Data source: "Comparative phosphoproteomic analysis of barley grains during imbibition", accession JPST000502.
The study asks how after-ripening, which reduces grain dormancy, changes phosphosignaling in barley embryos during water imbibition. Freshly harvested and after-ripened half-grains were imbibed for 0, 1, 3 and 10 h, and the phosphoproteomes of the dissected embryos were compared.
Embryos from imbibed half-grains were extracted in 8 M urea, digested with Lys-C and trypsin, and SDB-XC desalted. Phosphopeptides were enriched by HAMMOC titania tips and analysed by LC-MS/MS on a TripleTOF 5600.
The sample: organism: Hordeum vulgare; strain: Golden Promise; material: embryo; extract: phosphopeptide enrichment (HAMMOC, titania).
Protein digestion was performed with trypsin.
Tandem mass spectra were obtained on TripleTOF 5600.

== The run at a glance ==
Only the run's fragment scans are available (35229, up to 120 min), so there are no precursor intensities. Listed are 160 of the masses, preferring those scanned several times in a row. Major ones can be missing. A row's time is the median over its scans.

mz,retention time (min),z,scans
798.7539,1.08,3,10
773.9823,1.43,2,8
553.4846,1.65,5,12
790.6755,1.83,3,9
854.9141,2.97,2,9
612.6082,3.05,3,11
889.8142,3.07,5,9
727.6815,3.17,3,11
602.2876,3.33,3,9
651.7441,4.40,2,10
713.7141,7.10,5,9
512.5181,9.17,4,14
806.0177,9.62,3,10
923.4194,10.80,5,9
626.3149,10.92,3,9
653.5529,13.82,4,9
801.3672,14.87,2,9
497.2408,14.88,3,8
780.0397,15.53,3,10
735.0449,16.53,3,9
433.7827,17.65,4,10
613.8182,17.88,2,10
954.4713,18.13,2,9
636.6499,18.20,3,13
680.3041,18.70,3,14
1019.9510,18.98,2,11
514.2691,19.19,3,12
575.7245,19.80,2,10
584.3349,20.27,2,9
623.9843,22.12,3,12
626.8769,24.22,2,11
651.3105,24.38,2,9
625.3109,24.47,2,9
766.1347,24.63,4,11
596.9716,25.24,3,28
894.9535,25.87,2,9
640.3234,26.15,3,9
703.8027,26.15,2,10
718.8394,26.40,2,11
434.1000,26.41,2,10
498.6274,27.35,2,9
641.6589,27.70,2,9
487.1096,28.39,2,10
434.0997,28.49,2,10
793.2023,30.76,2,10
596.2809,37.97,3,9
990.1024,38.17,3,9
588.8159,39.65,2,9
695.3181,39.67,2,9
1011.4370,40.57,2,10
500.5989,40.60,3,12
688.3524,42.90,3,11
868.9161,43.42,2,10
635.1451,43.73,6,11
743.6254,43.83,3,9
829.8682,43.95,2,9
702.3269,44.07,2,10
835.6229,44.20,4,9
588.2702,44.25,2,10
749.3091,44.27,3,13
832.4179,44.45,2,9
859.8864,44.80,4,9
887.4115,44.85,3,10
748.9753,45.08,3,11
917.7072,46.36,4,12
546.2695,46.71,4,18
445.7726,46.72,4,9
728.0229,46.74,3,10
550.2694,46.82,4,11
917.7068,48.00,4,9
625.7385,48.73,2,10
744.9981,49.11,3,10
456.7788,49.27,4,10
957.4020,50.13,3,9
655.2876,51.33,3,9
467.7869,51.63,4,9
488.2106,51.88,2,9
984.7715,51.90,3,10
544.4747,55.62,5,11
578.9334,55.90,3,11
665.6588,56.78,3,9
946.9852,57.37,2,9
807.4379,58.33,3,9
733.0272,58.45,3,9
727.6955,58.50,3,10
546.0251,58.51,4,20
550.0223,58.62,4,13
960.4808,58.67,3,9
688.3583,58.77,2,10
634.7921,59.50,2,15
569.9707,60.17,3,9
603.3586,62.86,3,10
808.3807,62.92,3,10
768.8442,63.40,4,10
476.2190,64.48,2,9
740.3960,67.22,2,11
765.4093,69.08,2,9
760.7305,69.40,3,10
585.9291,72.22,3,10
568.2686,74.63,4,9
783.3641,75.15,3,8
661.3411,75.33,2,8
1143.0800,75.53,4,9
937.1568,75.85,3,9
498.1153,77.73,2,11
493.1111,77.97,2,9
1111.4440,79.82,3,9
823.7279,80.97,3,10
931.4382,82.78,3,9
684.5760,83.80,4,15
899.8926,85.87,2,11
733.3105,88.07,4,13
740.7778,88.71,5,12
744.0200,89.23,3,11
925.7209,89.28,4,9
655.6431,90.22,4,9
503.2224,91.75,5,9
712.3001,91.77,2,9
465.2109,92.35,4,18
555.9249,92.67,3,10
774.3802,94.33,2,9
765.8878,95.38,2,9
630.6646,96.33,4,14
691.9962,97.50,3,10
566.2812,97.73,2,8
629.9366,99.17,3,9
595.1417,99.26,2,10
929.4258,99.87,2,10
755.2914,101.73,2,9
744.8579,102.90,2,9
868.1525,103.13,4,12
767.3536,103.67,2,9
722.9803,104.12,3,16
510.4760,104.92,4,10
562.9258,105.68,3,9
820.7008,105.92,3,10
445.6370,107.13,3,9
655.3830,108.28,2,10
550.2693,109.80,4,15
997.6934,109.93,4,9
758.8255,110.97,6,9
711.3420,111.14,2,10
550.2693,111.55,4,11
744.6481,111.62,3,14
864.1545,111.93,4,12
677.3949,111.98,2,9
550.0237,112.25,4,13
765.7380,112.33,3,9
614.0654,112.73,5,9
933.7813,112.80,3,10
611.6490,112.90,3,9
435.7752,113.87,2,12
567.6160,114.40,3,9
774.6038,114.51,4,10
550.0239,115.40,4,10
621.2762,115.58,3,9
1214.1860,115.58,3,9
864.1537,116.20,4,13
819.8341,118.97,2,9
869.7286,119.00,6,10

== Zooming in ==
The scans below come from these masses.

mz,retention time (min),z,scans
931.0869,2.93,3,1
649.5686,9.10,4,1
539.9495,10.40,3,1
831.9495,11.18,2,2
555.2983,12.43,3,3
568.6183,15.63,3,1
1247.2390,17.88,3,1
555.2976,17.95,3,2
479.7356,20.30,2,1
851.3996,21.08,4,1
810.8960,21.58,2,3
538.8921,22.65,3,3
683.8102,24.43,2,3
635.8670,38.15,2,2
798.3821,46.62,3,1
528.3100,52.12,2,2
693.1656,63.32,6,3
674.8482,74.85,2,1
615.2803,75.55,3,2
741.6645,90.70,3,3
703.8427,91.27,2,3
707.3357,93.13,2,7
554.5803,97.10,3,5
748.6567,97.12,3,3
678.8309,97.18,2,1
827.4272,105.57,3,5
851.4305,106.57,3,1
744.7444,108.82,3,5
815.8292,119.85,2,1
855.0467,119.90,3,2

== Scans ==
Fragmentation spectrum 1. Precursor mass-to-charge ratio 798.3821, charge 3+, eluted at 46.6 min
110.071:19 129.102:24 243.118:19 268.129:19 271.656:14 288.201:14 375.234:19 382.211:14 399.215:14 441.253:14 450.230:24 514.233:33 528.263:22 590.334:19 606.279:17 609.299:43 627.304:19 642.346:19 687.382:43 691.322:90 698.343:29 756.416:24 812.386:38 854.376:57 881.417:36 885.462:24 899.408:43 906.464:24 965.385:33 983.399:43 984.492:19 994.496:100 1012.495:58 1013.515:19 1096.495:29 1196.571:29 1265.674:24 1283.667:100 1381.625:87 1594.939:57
Peak assignments:
mz,ion
994.496,b_10-H2O
1283.667,y_12-H3PO4
691.322,y_12++
1381.625,y_12
1012.495,b_10
854.376,y_7
687.382,y_6
983.399,y_8
609.299,b_6-H2O
899.408,b_9
812.386,b_8
881.417,b_9-H2O
514.233,b_5
965.385,y_8-H2O
698.343,b_7
1096.495,y_9
1196.571,b_12
528.263,internal PSTLE
110.071,imm(H)
375.234,y_3
590.334,y_5
627.304,b_6
288.201,y_2
Call: SSHTTIANSLPSTLES[Phospho]PNTSIR (very strong, 99%)

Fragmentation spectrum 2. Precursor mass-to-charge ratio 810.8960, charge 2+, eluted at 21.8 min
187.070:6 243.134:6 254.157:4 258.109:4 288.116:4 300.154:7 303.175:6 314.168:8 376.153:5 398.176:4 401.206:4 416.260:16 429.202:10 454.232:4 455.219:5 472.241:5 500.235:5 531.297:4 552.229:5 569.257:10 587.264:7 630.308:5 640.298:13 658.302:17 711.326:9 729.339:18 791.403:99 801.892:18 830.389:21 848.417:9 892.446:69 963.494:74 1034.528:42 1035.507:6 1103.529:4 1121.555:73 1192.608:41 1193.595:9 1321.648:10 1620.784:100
Peak assignments:
mz,ion
1620.784,precursor
791.403,y_6
963.494,y_8
1121.555,y_10
892.446,y_7
1034.528,y_9
1192.608,y_11
830.389,b_9
729.339,b_8
801.892,precursor-H2O++
658.302,b_7
416.260,y_3
640.298,b_7-H2O
569.257,b_6-H2O
429.202,b_4
1321.648,y_12
711.326,b_8-H2O
314.168,internal LEA
300.154,b_3
587.264,b_6
243.134,internal EL
187.070,b_2
303.175,y_2
500.235,b_5
472.241,a_5
630.308,a_7
531.297,y_4
1103.529,y_10-H2O
Call: GELEASAATPYDLQR (very strong, 99%)

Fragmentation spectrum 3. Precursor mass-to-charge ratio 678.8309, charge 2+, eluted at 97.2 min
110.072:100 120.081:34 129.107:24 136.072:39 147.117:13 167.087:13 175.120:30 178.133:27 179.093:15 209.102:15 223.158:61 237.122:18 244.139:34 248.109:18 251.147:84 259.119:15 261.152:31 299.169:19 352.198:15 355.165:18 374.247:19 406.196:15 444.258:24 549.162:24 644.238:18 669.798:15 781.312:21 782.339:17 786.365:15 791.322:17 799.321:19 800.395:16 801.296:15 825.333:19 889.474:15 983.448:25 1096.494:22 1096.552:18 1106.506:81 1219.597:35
Peak assignments:
mz,ion
110.072,imm(H)
251.147,b_2
1106.506,y_11
223.158,a_2
1219.597,y_12
261.152,y_2
1096.494,b_11
299.169,internal ALN
374.247,y_3
889.474,y_8
Call: HIGGCDDTLALNK (very weak, 30%); alternatively HIGGCDDTIALNK (very weak, 10%)
The I/L forms fit the peaks equally well.

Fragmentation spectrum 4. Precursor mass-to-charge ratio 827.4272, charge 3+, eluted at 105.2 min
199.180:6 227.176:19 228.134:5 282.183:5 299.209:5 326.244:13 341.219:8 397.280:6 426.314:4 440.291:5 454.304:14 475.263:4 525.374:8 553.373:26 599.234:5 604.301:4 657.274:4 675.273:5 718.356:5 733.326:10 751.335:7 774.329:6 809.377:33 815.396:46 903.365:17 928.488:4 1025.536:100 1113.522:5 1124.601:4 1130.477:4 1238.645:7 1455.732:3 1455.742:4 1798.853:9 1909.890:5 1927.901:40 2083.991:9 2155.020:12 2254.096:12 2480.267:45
Peak assignments:
mz,ion
1025.536,y_10
815.396,y_8
2480.267,precursor
1927.901,y_16
553.373,b_6
227.176,b_2
903.365,internal PALC[Glutathione]NV
454.304,b_5
326.244,b_3
2155.020,y_19
2254.096,y_20
2083.991,y_18
525.374,a_6
341.219,internal LVAG
1238.645,y_12
199.180,a_2
397.280,b_4
1909.890,y_16-H2O
718.356,y_7
228.134,internal VAG
282.183,internal PAL
928.488,y_9
1124.601,y_11
475.263,y_5
604.301,y_6
1455.732,b_12
Call: LLVAGVPALC[Glutathione]NVPIPNEAAGTR (strong, 85%)

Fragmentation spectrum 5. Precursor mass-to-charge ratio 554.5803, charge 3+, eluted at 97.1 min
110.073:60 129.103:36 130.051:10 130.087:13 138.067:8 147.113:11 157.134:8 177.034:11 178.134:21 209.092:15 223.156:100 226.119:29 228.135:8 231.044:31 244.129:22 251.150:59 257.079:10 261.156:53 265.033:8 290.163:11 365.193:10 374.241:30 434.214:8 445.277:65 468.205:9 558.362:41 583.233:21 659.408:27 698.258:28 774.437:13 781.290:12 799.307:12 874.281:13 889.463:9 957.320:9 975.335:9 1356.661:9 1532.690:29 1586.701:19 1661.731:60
Peak assignments:
mz,ion
223.156,a_2
445.277,y_4
1661.731,precursor
110.073,imm(H)
251.150,b_2
261.156,y_2
558.362,y_5
129.103,y_1-H2O
374.241,y_3
659.408,y_6
244.129,y_2-NH3
774.437,y_7
130.087,y_1-NH3
290.163,b_3-H2O
147.113,y_1
365.193,b_4
889.463,y_8
228.135,internal LN
Call: HIGGC[Glutathione]DDTLALNK (moderate, 65%); alternatively HIGGC[Glutathione]DDTIALNK (very weak, 20%)
The I/L forms fit the peaks equally well.

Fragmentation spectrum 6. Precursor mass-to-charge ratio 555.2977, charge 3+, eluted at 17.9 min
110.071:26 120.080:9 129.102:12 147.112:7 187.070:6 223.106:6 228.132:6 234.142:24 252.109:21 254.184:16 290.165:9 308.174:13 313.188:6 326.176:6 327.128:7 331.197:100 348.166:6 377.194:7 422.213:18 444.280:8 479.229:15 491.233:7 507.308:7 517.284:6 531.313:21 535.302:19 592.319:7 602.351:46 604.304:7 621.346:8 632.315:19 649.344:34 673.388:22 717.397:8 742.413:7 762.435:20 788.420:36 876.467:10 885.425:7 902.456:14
Peak assignments:
mz,ion
331.197,y_3
602.351,y_6
788.420,y_8
649.344,b_6
110.071,imm(H)
234.142,y_2
673.388,y_7
531.313,y_5
252.109,internal HN
762.435,b_7
535.302,b_5
632.315,b_6-NH3
422.213,b_4
902.456,y_9
308.174,b_3
129.102,y_1-H2O
876.467,b_8
290.165,b_3-H2O
444.280,y_4
621.346,a_6
885.425,y_9-NH3
147.112,y_1
187.070,internal N[Deamidated]A
228.132,internal NL
313.188,y_3-H2O
517.284,b_5-H2O
Call: GIHNLNLNN[Deamidated]AASIPSK (strong, 95%)

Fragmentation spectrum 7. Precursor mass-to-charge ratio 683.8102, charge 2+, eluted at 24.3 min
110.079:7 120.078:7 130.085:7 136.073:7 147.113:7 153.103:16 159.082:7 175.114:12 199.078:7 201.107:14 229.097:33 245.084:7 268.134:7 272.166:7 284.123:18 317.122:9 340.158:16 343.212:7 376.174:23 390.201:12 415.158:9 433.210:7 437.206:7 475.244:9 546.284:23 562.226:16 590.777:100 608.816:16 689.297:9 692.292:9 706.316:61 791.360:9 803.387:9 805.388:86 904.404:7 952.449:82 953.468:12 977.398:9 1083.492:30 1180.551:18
Peak assignments:
mz,ion
590.777,y_10++
805.388,y_7
952.449,y_8
706.316,y_6
1083.492,y_9
546.284,y_5
1180.551,y_10
284.123,b_3
562.226,b_5
390.201,y_3
415.158,b_4
689.297,y_6-NH3
120.078,imm(F)
130.085,y_1-NH3
147.113,y_1
Call: DAPMFVC[Carbamidomethyl]GVNEK (very strong, 99%)

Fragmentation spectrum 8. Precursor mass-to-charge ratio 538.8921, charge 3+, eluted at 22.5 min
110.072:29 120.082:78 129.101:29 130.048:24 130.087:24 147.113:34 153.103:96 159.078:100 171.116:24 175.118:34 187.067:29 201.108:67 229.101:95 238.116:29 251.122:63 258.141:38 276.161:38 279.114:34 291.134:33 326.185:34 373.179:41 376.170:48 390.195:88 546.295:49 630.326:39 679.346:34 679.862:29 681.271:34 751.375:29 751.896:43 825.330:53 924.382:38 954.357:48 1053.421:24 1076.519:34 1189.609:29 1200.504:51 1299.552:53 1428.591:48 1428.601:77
Relative to scan 7, this peptide measures about 248.05 Da heavier. The peaks in common include scan 7's y_1, y_3 and y_5. Shifted by that mass: scan 7's y_6 to 954.357, y_7 to 1053.421, y_8 to 1200.504, y_10 to 1428.591.
Peak assignments:
mz,ion
159.078,a_2
390.195,y_3
120.082,imm(F)
1200.504,y_8
546.295,y_5
376.170,internal PMF
954.357,y_6
1428.591,y_10
373.179,y_3-NH3
258.141,y_2-H2O
147.113,y_1
129.101,y_1-H2O
1053.421,y_7
130.087,y_1-NH3
Call: DAPMFVC[Glutathione]GVNEK (strong, 90%)

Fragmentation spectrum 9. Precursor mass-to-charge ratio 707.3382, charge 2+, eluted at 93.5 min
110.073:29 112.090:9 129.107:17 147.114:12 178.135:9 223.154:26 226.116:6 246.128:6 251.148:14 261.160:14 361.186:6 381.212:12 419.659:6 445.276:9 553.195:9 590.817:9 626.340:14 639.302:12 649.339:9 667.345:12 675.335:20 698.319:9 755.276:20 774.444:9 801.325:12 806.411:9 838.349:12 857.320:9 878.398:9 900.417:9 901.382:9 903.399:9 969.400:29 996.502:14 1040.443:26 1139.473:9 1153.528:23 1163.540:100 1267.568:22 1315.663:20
Peak assignments:
mz,ion
1163.540,y_11
969.400,b_9
110.073,imm(H)
1040.443,b_10
223.154,a_2
1153.528,b_11
1267.568,b_12
755.276,b_7
251.148,b_2
261.160,y_2
147.114,y_1
445.276,y_4
774.444,y_7
419.659,b_8-H2O++
Call: HIGGC[Carbamidomethyl]DDTLALNK (weak, 45%); alternatively HIGGC[Carbamidomethyl]DDTIALNK (weak, 45%)
The I/L forms fit the peaks equally well.

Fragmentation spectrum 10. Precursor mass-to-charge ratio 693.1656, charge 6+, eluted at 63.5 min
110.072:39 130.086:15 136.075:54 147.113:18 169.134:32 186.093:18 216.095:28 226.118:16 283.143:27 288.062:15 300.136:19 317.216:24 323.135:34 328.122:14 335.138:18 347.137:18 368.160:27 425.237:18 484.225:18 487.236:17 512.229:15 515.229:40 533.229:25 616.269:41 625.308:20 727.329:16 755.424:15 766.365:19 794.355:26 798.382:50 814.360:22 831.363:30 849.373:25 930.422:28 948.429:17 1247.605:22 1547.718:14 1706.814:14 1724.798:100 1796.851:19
Peak assignments: none made
Call: none found

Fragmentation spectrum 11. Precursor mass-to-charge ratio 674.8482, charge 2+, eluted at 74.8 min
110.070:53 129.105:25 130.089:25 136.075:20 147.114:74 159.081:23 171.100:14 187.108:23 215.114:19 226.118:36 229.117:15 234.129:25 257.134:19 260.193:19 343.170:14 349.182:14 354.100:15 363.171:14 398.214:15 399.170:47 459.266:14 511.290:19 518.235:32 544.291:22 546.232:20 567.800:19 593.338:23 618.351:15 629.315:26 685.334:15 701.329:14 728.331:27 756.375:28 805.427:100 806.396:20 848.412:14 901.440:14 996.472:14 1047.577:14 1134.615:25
Peak assignments:
mz,ion
805.427,y_6
147.114,y_1
399.170,internal PDW
1134.615,y_9
593.338,y_4
187.108,a_2
546.232,internal PDWF
260.193,y_2
567.800,y_9++
1047.577,y_8
Call: DVSNKPDWFLK (very strong, 99%)

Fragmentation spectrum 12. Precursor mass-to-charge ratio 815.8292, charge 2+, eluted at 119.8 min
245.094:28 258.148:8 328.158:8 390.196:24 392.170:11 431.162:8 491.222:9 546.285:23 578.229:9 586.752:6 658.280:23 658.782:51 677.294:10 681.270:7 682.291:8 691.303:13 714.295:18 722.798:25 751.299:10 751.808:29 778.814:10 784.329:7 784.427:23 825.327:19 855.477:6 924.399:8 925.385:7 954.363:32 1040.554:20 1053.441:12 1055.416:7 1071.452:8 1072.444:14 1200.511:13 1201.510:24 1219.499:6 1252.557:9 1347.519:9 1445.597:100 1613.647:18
Compared with scan 8, this peptide measures about 15.99 Da heavier. Shared peaks include scan 8's y_3, y_5, y_6, y_7 and y_8.
Peak assignments:
mz,ion
954.363,y_6
722.798,y_10++
390.196,y_3
546.285,y_5
714.295,y_10-NH3++
1200.511,y_8
1053.441,y_7
677.294,b_6
1347.519,y_9
578.229,b_5
258.148,y_2-H2O
431.162,b_4
Call: DAPM[Oxidation]FVC[Glutathione]GVNEK (strong, 90%)

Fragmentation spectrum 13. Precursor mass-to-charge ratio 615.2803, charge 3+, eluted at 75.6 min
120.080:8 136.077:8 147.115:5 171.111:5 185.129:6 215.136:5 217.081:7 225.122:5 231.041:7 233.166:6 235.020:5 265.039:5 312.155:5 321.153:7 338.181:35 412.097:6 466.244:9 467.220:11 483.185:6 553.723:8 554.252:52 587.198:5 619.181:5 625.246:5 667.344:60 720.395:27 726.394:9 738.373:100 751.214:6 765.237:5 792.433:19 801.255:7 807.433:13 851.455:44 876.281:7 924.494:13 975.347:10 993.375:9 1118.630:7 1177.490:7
Peak assignments:
mz,ion
738.373,y_6
667.344,y_5
554.252,y_4
851.455,y_7
338.181,y_2
467.220,y_3
975.347,b_6-H2O
993.375,b_6
136.077,imm(Y)
1177.490,b_8
321.153,y_2-NH3
876.281,b_5-H2O
217.081,internal SE
185.129,internal LA
215.136,a_2
225.122,b_2-H2O
Call: ELC[Glutathione]DQVLALSEYR (strong, 85%)

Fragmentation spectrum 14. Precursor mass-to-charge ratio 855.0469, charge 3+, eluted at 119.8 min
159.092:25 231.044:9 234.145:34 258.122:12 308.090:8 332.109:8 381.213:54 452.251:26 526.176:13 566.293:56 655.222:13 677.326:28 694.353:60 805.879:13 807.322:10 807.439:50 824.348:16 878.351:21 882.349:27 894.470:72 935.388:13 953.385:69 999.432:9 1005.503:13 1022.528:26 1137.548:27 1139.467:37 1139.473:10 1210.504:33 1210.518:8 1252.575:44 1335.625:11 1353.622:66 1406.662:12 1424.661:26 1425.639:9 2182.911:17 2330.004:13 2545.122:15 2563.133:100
Peak assignments:
mz,ion
2563.133,precursor
894.470,y_8
953.385,b_7
1353.622,y_12
694.353,y_6
566.293,y_5
381.213,y_3
807.439,y_7
1252.575,y_11
1139.467,b_8
234.145,y_2
1210.504,b_9
1137.548,y_10
882.349,b_6
452.251,y_4
1424.661,y_13
1022.528,y_9
159.092,imm(W)
2182.911,b_18
1005.503,y_9-NH3
2330.004,b_19
805.879,y_14++
655.222,b_3
258.122,internal AW
1406.662,y_13-H2O
1335.625,y_12-H2O
332.109,internal TDD
Call: C[Glutathione]FVGGLAWATDDQSLQNAFSK (strong, 85%)

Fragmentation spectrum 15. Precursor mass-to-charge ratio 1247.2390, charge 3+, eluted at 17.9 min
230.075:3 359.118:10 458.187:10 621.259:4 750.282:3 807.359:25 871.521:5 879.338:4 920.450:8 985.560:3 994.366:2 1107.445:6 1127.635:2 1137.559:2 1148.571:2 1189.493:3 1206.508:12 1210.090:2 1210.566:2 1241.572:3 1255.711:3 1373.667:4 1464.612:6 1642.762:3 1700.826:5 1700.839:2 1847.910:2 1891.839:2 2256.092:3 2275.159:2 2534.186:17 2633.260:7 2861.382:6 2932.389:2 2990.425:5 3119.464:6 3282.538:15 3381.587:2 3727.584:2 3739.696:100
Peak assignments:
mz,ion
3739.696,precursor
2534.186,y_24
3282.538,y_30
1206.508,b_10
359.118,b_3
458.187,b_4
2633.260,y_25
1107.445,b_9
2861.382,y_27
3119.464,y_29
2990.425,y_28
871.521,y_8
879.338,b_7
621.259,b_5
1373.667,y_26++
2256.092,y_22
985.560,y_9
1255.711,y_13
750.282,b_6
230.075,b_2
1189.493,b_10-NH3
1241.572,precursor-NH3+++
1210.090,y_23++
1127.635,y_11
994.366,b_8
3381.587,y_31
Call: DNEVYEEDLVDYDEEVENAVDGAAANPSVDVVKK (strong, 90%)

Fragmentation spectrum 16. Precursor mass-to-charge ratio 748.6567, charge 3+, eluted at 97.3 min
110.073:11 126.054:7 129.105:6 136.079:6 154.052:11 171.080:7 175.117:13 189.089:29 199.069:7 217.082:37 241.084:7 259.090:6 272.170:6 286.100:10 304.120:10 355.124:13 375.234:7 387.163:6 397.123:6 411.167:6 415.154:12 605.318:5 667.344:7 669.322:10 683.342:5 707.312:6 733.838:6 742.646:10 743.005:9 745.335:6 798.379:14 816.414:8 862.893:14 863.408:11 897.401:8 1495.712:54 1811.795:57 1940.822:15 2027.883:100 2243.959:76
Peak assignments:
mz,ion
2027.883,y_16
2243.959,precursor
1811.795,y_14
217.082,b_2
189.089,a_2
1940.822,y_15
862.893,y_13++
798.379,y_12++
175.117,y_1
415.154,b_4-H2O
669.322,y_10++
286.100,b_3-H2O
742.646,precursor-H2O+++
304.120,b_3
897.401,y_14-H2O++
199.069,b_2-H2O
667.344,y_5
375.234,y_3
136.079,imm(Y)
733.838,y_11++
Call: SESESEEEEEQQRYETVR (very strong, 99%)

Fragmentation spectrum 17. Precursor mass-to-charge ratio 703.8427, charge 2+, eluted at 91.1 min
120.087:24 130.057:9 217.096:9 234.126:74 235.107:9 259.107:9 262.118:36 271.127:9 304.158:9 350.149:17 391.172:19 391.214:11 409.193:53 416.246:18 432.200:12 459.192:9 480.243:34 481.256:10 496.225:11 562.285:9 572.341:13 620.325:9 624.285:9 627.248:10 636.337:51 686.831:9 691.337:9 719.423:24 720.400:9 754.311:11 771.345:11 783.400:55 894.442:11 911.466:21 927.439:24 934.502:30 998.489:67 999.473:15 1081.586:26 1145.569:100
Peak assignments:
mz,ion
1145.569,y_10
234.126,a_2
998.489,y_9
783.400,y_7
409.193,b_3
636.337,y_6
262.118,b_2
480.243,y_4
934.502,y_9-CH4SO
927.439,b_8
911.466,y_8
391.172,b_3-H2O
572.341,y_6-CH4SO
496.225,b_4
754.311,b_6-NH3
771.345,b_6
894.442,y_8-NH3
217.096,internal FS-H2O
235.107,internal FS
562.285,y_5-NH3
624.285,b_5
Call: NFFSQFGVSM[Oxidation]VK (very strong, 99%)

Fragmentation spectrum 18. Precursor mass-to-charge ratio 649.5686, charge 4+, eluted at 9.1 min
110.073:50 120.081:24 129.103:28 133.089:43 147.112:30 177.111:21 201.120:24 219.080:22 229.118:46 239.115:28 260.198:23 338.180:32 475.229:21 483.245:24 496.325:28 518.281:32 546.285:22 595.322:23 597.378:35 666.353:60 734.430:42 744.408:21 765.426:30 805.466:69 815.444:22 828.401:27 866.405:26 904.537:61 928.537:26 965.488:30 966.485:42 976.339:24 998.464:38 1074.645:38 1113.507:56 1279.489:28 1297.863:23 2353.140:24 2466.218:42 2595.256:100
Peak assignments:
mz,ion
2595.256,precursor
805.466,y_7
904.537,y_8
110.073,imm(H)
229.118,b_2
734.430,y_6
1074.645,y_10
597.378,y_5
338.180,internal THV
147.112,y_1
496.325,y_4
129.103,y_1-H2O
201.120,a_2
120.081,imm(F)
976.339,b_6
260.198,y_2
Call: IDMAC[Glutathione]HIDGFIAVVAHTHVIK (moderate, 80%)

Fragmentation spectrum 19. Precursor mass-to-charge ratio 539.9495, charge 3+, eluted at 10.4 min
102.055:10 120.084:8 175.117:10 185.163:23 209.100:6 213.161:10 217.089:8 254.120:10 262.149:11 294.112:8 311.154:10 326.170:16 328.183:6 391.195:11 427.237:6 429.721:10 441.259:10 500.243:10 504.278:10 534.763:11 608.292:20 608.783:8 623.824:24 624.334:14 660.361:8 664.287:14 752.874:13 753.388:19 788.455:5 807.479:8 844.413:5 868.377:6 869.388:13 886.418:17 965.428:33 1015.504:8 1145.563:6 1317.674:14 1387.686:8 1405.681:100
Peak assignments:
mz,ion
1405.681,y_13
965.428,y_9
185.163,a_2
664.287,y_6
752.874,y_14++
262.149,y_2
391.195,y_3
102.055,imm(E)
175.117,y_1
213.161,b_2
441.259,internal GNRL
1387.686,y_13-H2O
807.479,b_8
427.237,internal VGNR
868.377,y_8
Call: IVGNRLPGFSADESR (very strong, 99%)

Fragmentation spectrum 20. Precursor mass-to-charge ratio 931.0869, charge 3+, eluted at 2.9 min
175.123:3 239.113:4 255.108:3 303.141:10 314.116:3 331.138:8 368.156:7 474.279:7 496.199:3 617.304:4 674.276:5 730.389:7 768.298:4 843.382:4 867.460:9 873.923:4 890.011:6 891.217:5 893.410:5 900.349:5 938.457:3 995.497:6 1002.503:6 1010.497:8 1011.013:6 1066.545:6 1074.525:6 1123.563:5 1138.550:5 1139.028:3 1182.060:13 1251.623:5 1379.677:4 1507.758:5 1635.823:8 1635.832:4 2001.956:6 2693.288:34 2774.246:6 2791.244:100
Peak assignments:
mz,ion
1182.060,y_18++
867.460,y_6
1010.497,y_15++
331.138,b_3-H3PO4
1635.823,y_12
730.389,y_5
474.279,y_3
1074.525,y_16++
995.497,y_7
674.276,b_6-H3PO4
1123.563,y_8
1251.623,y_9
1138.550,y_17++
1507.758,y_11
873.923,y_13-NH3++
1379.677,y_10
Call: NS[Phospho]FSQQQQQQQQQQQHQQWLR (very strong, 98%)

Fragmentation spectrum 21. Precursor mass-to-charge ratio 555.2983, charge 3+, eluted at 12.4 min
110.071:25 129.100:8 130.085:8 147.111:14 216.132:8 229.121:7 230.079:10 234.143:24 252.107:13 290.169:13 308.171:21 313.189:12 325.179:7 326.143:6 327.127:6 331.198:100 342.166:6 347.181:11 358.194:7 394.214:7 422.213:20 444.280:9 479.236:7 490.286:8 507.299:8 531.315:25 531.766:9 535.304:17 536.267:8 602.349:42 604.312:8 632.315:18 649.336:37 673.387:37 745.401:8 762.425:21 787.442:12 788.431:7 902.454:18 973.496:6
The same precursor as scan 6, but 5 min earlier. A modification may sit on another residue here, which would move the fragments between the two sites. The peaks in common include that scan's y_1, y_2, y_3, y_4, y_5, y_6, y_7 and y_9.
Peak assignments:
mz,ion
331.198,y_3
602.349,y_6
673.387,y_7
649.336,b_6
531.315,y_5
110.071,imm(H)
234.143,y_2
762.425,b_7
308.171,b_3
422.213,b_4
902.454,y_9
632.315,b_6-NH3
535.304,b_5
147.111,y_1
252.107,internal HN
313.189,y_3-H2O
787.442,y_8
444.280,y_4
531.766,b_10++
507.299,a_5
130.085,y_1-NH3
216.132,y_2-H2O
745.401,b_7-NH3
325.179,b_6++
479.236,internal HNLN
394.214,y_8++
973.496,b_9-H2O
Call: GIHNLNLN[Deamidated]NAASIPSK (weak, 60%); alternatively GIHNLNLNN[Deamidated]AASIPSK (weak, 40%)
Localization is not certain.

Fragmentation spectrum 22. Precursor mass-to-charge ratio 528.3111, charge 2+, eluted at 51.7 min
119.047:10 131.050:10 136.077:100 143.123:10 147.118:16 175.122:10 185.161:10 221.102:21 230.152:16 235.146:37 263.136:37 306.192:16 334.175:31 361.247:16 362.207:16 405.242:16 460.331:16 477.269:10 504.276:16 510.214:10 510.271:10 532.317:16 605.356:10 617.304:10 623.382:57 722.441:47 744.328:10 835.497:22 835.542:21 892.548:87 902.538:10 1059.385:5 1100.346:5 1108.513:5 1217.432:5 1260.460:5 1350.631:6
Peak assignments:
mz,ion
136.077,imm(Y)
892.548,y_8
623.382,y_5
722.441,y_6
334.175,b_3
835.542,y_7
230.152,y_2-H2O
361.247,y_3
362.207,internal VYV
477.269,internal YVIT
605.356,y_5-H2O
Call: YGLVYVITK (very strong, 99%)

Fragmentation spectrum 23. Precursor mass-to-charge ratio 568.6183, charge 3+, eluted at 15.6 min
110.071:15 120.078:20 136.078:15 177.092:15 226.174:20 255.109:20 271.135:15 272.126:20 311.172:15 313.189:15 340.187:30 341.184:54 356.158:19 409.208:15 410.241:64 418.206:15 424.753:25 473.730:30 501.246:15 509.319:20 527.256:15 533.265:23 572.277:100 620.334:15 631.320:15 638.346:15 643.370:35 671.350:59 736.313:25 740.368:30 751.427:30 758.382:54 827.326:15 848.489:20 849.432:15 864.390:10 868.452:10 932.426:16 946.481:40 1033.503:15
Peak assignments:
mz,ion
572.277,b_5
410.241,y_4-H3PO4
671.350,b_6
758.382,b_7
946.481,y_8
740.368,b_7-H2O
340.187,internal PLE
473.730,y_8++
751.427,y_7-H3PO4
736.313,y_6
424.753,y_8-H3PO4++
255.109,b_2-NH3
848.489,y_8-H3PO4
313.189,y_3-H3PO4
501.246,b_4
638.346,y_6-H3PO4
1033.503,y_9
Call: RDQTAVSPLEVPS[Phospho]PK (very strong, 99%)

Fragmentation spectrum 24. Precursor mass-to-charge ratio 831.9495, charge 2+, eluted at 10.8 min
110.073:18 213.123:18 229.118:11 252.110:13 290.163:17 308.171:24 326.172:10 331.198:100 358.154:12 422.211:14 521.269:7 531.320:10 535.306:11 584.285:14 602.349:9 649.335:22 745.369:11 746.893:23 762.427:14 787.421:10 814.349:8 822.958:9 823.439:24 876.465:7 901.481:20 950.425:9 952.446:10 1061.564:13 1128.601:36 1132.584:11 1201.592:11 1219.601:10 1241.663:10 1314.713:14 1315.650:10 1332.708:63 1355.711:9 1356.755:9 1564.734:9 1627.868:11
Compared with scan 6, this peptide measures about 0.99 Da lighter. Recurring here: that scan's b_4, b_5, b_6, b_7, b_8, y_3, y_5 and y_6. Shifted by that mass: scan 6's y_8 to 787.421, y_9 to 901.481.
Peak assignments:
mz,ion
331.198,y_3
1332.708,b_13
1128.601,y_11
823.439,precursor-NH3++
308.171,b_3
746.893,y_14++
649.335,b_6
901.481,y_9
110.073,imm(H)
290.163,b_3-H2O
1314.713,b_13-H2O
422.211,b_4
762.427,b_7
252.110,internal HN
1061.564,b_10
1201.592,b_12-H2O
1132.584,b_11
535.306,b_5
531.320,y_5
1241.663,y_12
1315.650,b_13-NH3
787.421,y_8
1219.601,b_12
602.349,y_6
822.958,precursor-H2O++
1355.711,y_13
876.465,b_8
Call: GIHNLNLNNAASIPSK (very strong, 99%)

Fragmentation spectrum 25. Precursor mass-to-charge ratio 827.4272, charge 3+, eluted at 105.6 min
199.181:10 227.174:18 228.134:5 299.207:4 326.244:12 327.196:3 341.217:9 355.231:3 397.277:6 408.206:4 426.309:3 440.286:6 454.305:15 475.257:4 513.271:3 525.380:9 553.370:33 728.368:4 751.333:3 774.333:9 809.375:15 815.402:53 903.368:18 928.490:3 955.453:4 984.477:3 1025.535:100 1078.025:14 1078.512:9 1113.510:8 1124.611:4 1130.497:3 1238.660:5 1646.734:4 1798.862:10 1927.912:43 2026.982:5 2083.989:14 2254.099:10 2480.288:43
Same precursor as scan 4 and at about the same time. Shared peaks include scan 4's y_8, y_9, y_10, y_11, y_12, y_16, y_18 and y_20.
Peak assignments:
mz,ion
1025.535,y_10
815.402,y_8
1927.912,y_16
553.370,b_6
227.174,b_2
903.368,internal PALC[Glutathione]NV
454.305,b_5
1078.025,y_19++
2083.989,y_18
326.244,b_3
199.181,a_2
2254.099,y_20
341.217,internal LVAG
525.380,a_6
397.277,b_4
228.134,internal VAG
2026.982,y_17
1238.660,y_12
475.257,y_5
955.453,y_16-H2O++
1124.611,y_11
408.206,y_8++
1646.734,y_13
426.309,a_5
513.271,y_10++
928.490,y_9
Call: LLVAGVPALC[Glutathione]NVPIPNEAAGTR (strong, 90%)

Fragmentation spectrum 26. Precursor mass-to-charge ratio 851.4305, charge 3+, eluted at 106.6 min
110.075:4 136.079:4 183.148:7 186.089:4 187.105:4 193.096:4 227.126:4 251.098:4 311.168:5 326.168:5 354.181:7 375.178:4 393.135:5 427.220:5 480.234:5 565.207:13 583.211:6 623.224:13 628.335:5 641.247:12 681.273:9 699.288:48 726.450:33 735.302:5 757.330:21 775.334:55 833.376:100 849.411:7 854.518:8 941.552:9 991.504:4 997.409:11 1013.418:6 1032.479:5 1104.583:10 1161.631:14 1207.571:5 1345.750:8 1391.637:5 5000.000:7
Peak assignments:
mz,ion
726.450,y_6
1161.631,y_10
997.409,b_9
941.552,y_8
1345.750,y_12
854.518,y_7
393.135,b_3
1391.637,b_13
Call: DYNYGAQGQPIAIGYSQPLLEVR (strong, 90%)

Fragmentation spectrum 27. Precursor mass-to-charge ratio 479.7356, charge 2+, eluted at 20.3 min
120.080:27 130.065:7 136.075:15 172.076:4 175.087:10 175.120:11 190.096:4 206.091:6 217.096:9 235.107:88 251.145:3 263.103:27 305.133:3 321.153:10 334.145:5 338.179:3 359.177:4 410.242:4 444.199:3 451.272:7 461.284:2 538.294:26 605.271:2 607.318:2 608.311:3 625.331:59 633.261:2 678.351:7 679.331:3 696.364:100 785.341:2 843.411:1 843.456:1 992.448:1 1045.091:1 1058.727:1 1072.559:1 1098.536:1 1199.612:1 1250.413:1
Peak assignments:
mz,ion
696.364,y_6
235.107,a_2
625.331,y_5
120.080,imm(F)
263.103,b_2
538.294,y_4
136.075,imm(Y)
175.120,y_1
321.153,y_2-NH3
451.272,y_3
678.351,y_6-H2O
334.145,b_3
338.179,y_2
608.311,y_5-NH3
679.331,y_6-NH3
607.318,y_5-H2O
Call: DFASSIYR (very strong, 99%)

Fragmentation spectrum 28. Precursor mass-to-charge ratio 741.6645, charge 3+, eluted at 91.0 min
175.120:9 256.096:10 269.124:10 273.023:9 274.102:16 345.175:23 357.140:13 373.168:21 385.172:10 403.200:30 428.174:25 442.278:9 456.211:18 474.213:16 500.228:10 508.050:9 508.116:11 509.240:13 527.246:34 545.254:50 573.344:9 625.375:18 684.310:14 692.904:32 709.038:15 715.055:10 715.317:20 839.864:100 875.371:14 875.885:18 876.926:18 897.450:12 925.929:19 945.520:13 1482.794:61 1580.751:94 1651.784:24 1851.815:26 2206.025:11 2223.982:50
Peak assignments:
mz,ion
839.864,y_19++
1580.751,y_19-H3PO4
545.254,b_6
527.246,b_6-H2O
403.200,y_5
1651.784,y_20-H3PO4
345.175,a_4
373.168,b_4
925.929,y_21++
876.926,y_21-H3PO4++
456.211,b_5-H2O
474.213,b_5
274.102,b_3
684.310,y_8-H3PO4
875.371,y_20++
256.096,b_3-H2O
269.124,internal PGGG
500.228,y_6-H2O
175.120,y_1
Call: ASDVTAPGGGALSGGSRPS[Phospho]DGGGGR (moderate, 65%); alternatively ASDVTAPGGGALSGGS[Phospho]RPSDGGGGR (very weak, 15%); alternatively ASDVTAPGGGALS[Phospho]GGSRPSDGGGGR (very weak, 10%)
Localization is not certain.

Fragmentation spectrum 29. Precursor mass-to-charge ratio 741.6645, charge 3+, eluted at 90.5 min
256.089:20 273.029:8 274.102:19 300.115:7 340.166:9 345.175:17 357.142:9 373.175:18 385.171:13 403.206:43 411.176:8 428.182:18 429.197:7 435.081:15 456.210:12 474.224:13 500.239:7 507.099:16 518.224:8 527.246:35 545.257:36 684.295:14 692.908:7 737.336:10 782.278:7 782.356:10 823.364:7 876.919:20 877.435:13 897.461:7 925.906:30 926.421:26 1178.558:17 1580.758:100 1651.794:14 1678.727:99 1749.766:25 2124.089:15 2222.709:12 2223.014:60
Peak assignments:
mz,ion
1580.758,y_19-H3PO4
1678.727,y_19
403.206,y_5
545.257,b_6
527.246,b_6-H2O
925.906,y_21++
1749.766,y_20
256.089,b_3-H2O
876.919,y_21-H3PO4++
274.102,b_3
373.175,b_4
345.175,a_4
684.295,y_8-H3PO4
1651.794,y_20-H3PO4
474.224,b_5
456.210,b_5-H2O
518.224,y_6
782.278,y_8
Call: ASDVTAPGGGALSGGSRPS[Phospho]DGGGGR (strong, 85%)

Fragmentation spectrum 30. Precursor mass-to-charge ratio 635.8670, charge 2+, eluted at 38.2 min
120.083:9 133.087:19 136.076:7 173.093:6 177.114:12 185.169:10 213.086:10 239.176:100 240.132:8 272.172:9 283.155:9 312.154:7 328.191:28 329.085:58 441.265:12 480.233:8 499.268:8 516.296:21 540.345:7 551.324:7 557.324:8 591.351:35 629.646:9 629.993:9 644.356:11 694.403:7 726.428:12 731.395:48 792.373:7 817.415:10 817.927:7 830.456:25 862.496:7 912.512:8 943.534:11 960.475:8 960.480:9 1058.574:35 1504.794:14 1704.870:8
Peak assignments:
mz,ion
731.395,y_7
1058.574,y_10
328.191,b_3
830.456,y_8
441.265,b_4
943.534,y_9
644.356,y_6
557.324,y_5
540.345,b_5
312.154,internal PDV
Call: VIDLVSSPDVVK (very strong, 99%)

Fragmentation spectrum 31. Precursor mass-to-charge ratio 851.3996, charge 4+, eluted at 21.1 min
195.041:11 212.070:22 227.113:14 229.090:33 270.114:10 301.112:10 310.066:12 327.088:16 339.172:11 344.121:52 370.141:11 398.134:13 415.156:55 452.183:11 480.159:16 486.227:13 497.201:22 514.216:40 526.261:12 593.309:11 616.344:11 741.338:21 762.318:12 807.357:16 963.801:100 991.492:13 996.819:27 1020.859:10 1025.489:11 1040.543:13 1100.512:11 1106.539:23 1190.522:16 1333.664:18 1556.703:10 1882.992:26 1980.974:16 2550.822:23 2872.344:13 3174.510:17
Peak assignments:
mz,ion
963.801,y_27+++
415.156,b_4
344.121,b_3
514.216,b_5
229.090,b_2
996.819,y_28+++
1106.539,y_9
497.201,b_5-NH3
212.070,b_2-NH3
741.338,y_6
1333.664,y_11
3174.510,y_30
327.088,b_3-NH3
398.134,b_4-NH3
2872.344,y_27-NH3
Call: NNDAVPEVGKGENSSSQGEAVVQHEVNHDLDK (weak, 60%)

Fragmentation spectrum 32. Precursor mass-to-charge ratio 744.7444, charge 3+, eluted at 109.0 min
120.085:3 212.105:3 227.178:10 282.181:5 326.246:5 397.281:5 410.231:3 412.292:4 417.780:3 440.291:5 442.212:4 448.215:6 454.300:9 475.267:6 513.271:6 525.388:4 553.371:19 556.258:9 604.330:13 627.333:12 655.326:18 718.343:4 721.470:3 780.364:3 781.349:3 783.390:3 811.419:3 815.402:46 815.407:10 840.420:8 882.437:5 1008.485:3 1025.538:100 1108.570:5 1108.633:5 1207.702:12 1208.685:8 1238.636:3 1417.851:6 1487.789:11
Relative to scan 4, the neutral mass is about 248.05 Da lighter. Recurring here: that scan's b_4, b_5, b_6, y_5, y_7, y_8, y_10 and y_12. Moved by the same mass: that scan's b_12 to 1207.702.
Peak assignments:
mz,ion
1025.538,y_10
815.402,y_8
553.371,b_6
655.326,internal PALC[Carbamidomethyl]NV
1207.702,b_12
227.178,b_2
556.258,internal PALC[Carbamidomethyl]N
454.300,b_5
840.420,y_16++
475.267,y_5
513.271,y_10++
1417.851,b_14
326.246,b_3
1108.633,b_11
282.181,internal PAL
397.281,b_4
718.343,y_7
442.212,internal PALC[Carbamidomethyl]
212.105,internal PN
721.470,b_8
783.390,y_15-NH3++
1238.636,y_12
Call: LLVAGVPALC[Carbamidomethyl]NVPIPNEAAGTR (very strong, 99%)

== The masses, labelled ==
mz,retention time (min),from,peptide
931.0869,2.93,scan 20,NS[Phospho]FSQQQQQQQQQQQHQQWLR
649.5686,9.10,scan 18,IDMAC[Glutathione]HIDGFIAVVAHTHVIK (uncertain)
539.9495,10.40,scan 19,IVGNRLPGFSADESR
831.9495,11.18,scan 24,GIHNLNLNNAASIPSK
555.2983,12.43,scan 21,GIHNLNLN[Deamidated]NAASIPSK (site uncertain)
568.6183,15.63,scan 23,RDQTAVSPLEVPS[Phospho]PK
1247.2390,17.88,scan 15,DNEVYEEDLVDYDEEVENAVDGAAANPSVDVVKK
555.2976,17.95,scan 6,GIHNLNLNN[Deamidated]AASIPSK
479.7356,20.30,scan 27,DFASSIYR
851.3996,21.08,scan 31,NNDAVPEVGKGENSSSQGEAVVQHEVNHDLDK (uncertain)
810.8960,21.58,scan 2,GELEASAATPYDLQR
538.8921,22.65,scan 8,DAPMFVC[Glutathione]GVNEK
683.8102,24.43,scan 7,DAPMFVC[Carbamidomethyl]GVNEK
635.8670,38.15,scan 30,VIDLVSSPDVVK
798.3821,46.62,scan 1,SSHTTIANSLPSTLES[Phospho]PNTSIR
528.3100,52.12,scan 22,YGLVYVITK
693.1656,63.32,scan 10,unlabelled
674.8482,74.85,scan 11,DVSNKPDWFLK
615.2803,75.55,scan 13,ELC[Glutathione]DQVLALSEYR
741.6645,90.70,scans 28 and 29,ASDVTAPGGGALSGGSRPS[Phospho]DGGGGR
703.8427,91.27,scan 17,NFFSQFGVSM[Oxidation]VK
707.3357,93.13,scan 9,HIGGC[Carbamidomethyl]DDTLALNK (I or L uncertain)
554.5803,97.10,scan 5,HIGGC[Glutathione]DDTLALNK (I or L uncertain)
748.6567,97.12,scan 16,SESESEEEEEQQRYETVR
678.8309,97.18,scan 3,HIGGCDDTLALNK (only a guess)
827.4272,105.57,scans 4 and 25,LLVAGVPALC[Glutathione]NVPIPNEAAGTR
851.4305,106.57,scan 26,DYNYGAQGQPIAIGYSQPLLEVR
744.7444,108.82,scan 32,LLVAGVPALC[Carbamidomethyl]NVPIPNEAAGTR
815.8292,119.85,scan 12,DAPM[Oxidation]FVC[Glutathione]GVNEK
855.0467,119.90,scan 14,C[Glutathione]FVGGLAWATDDQSLQNAFSK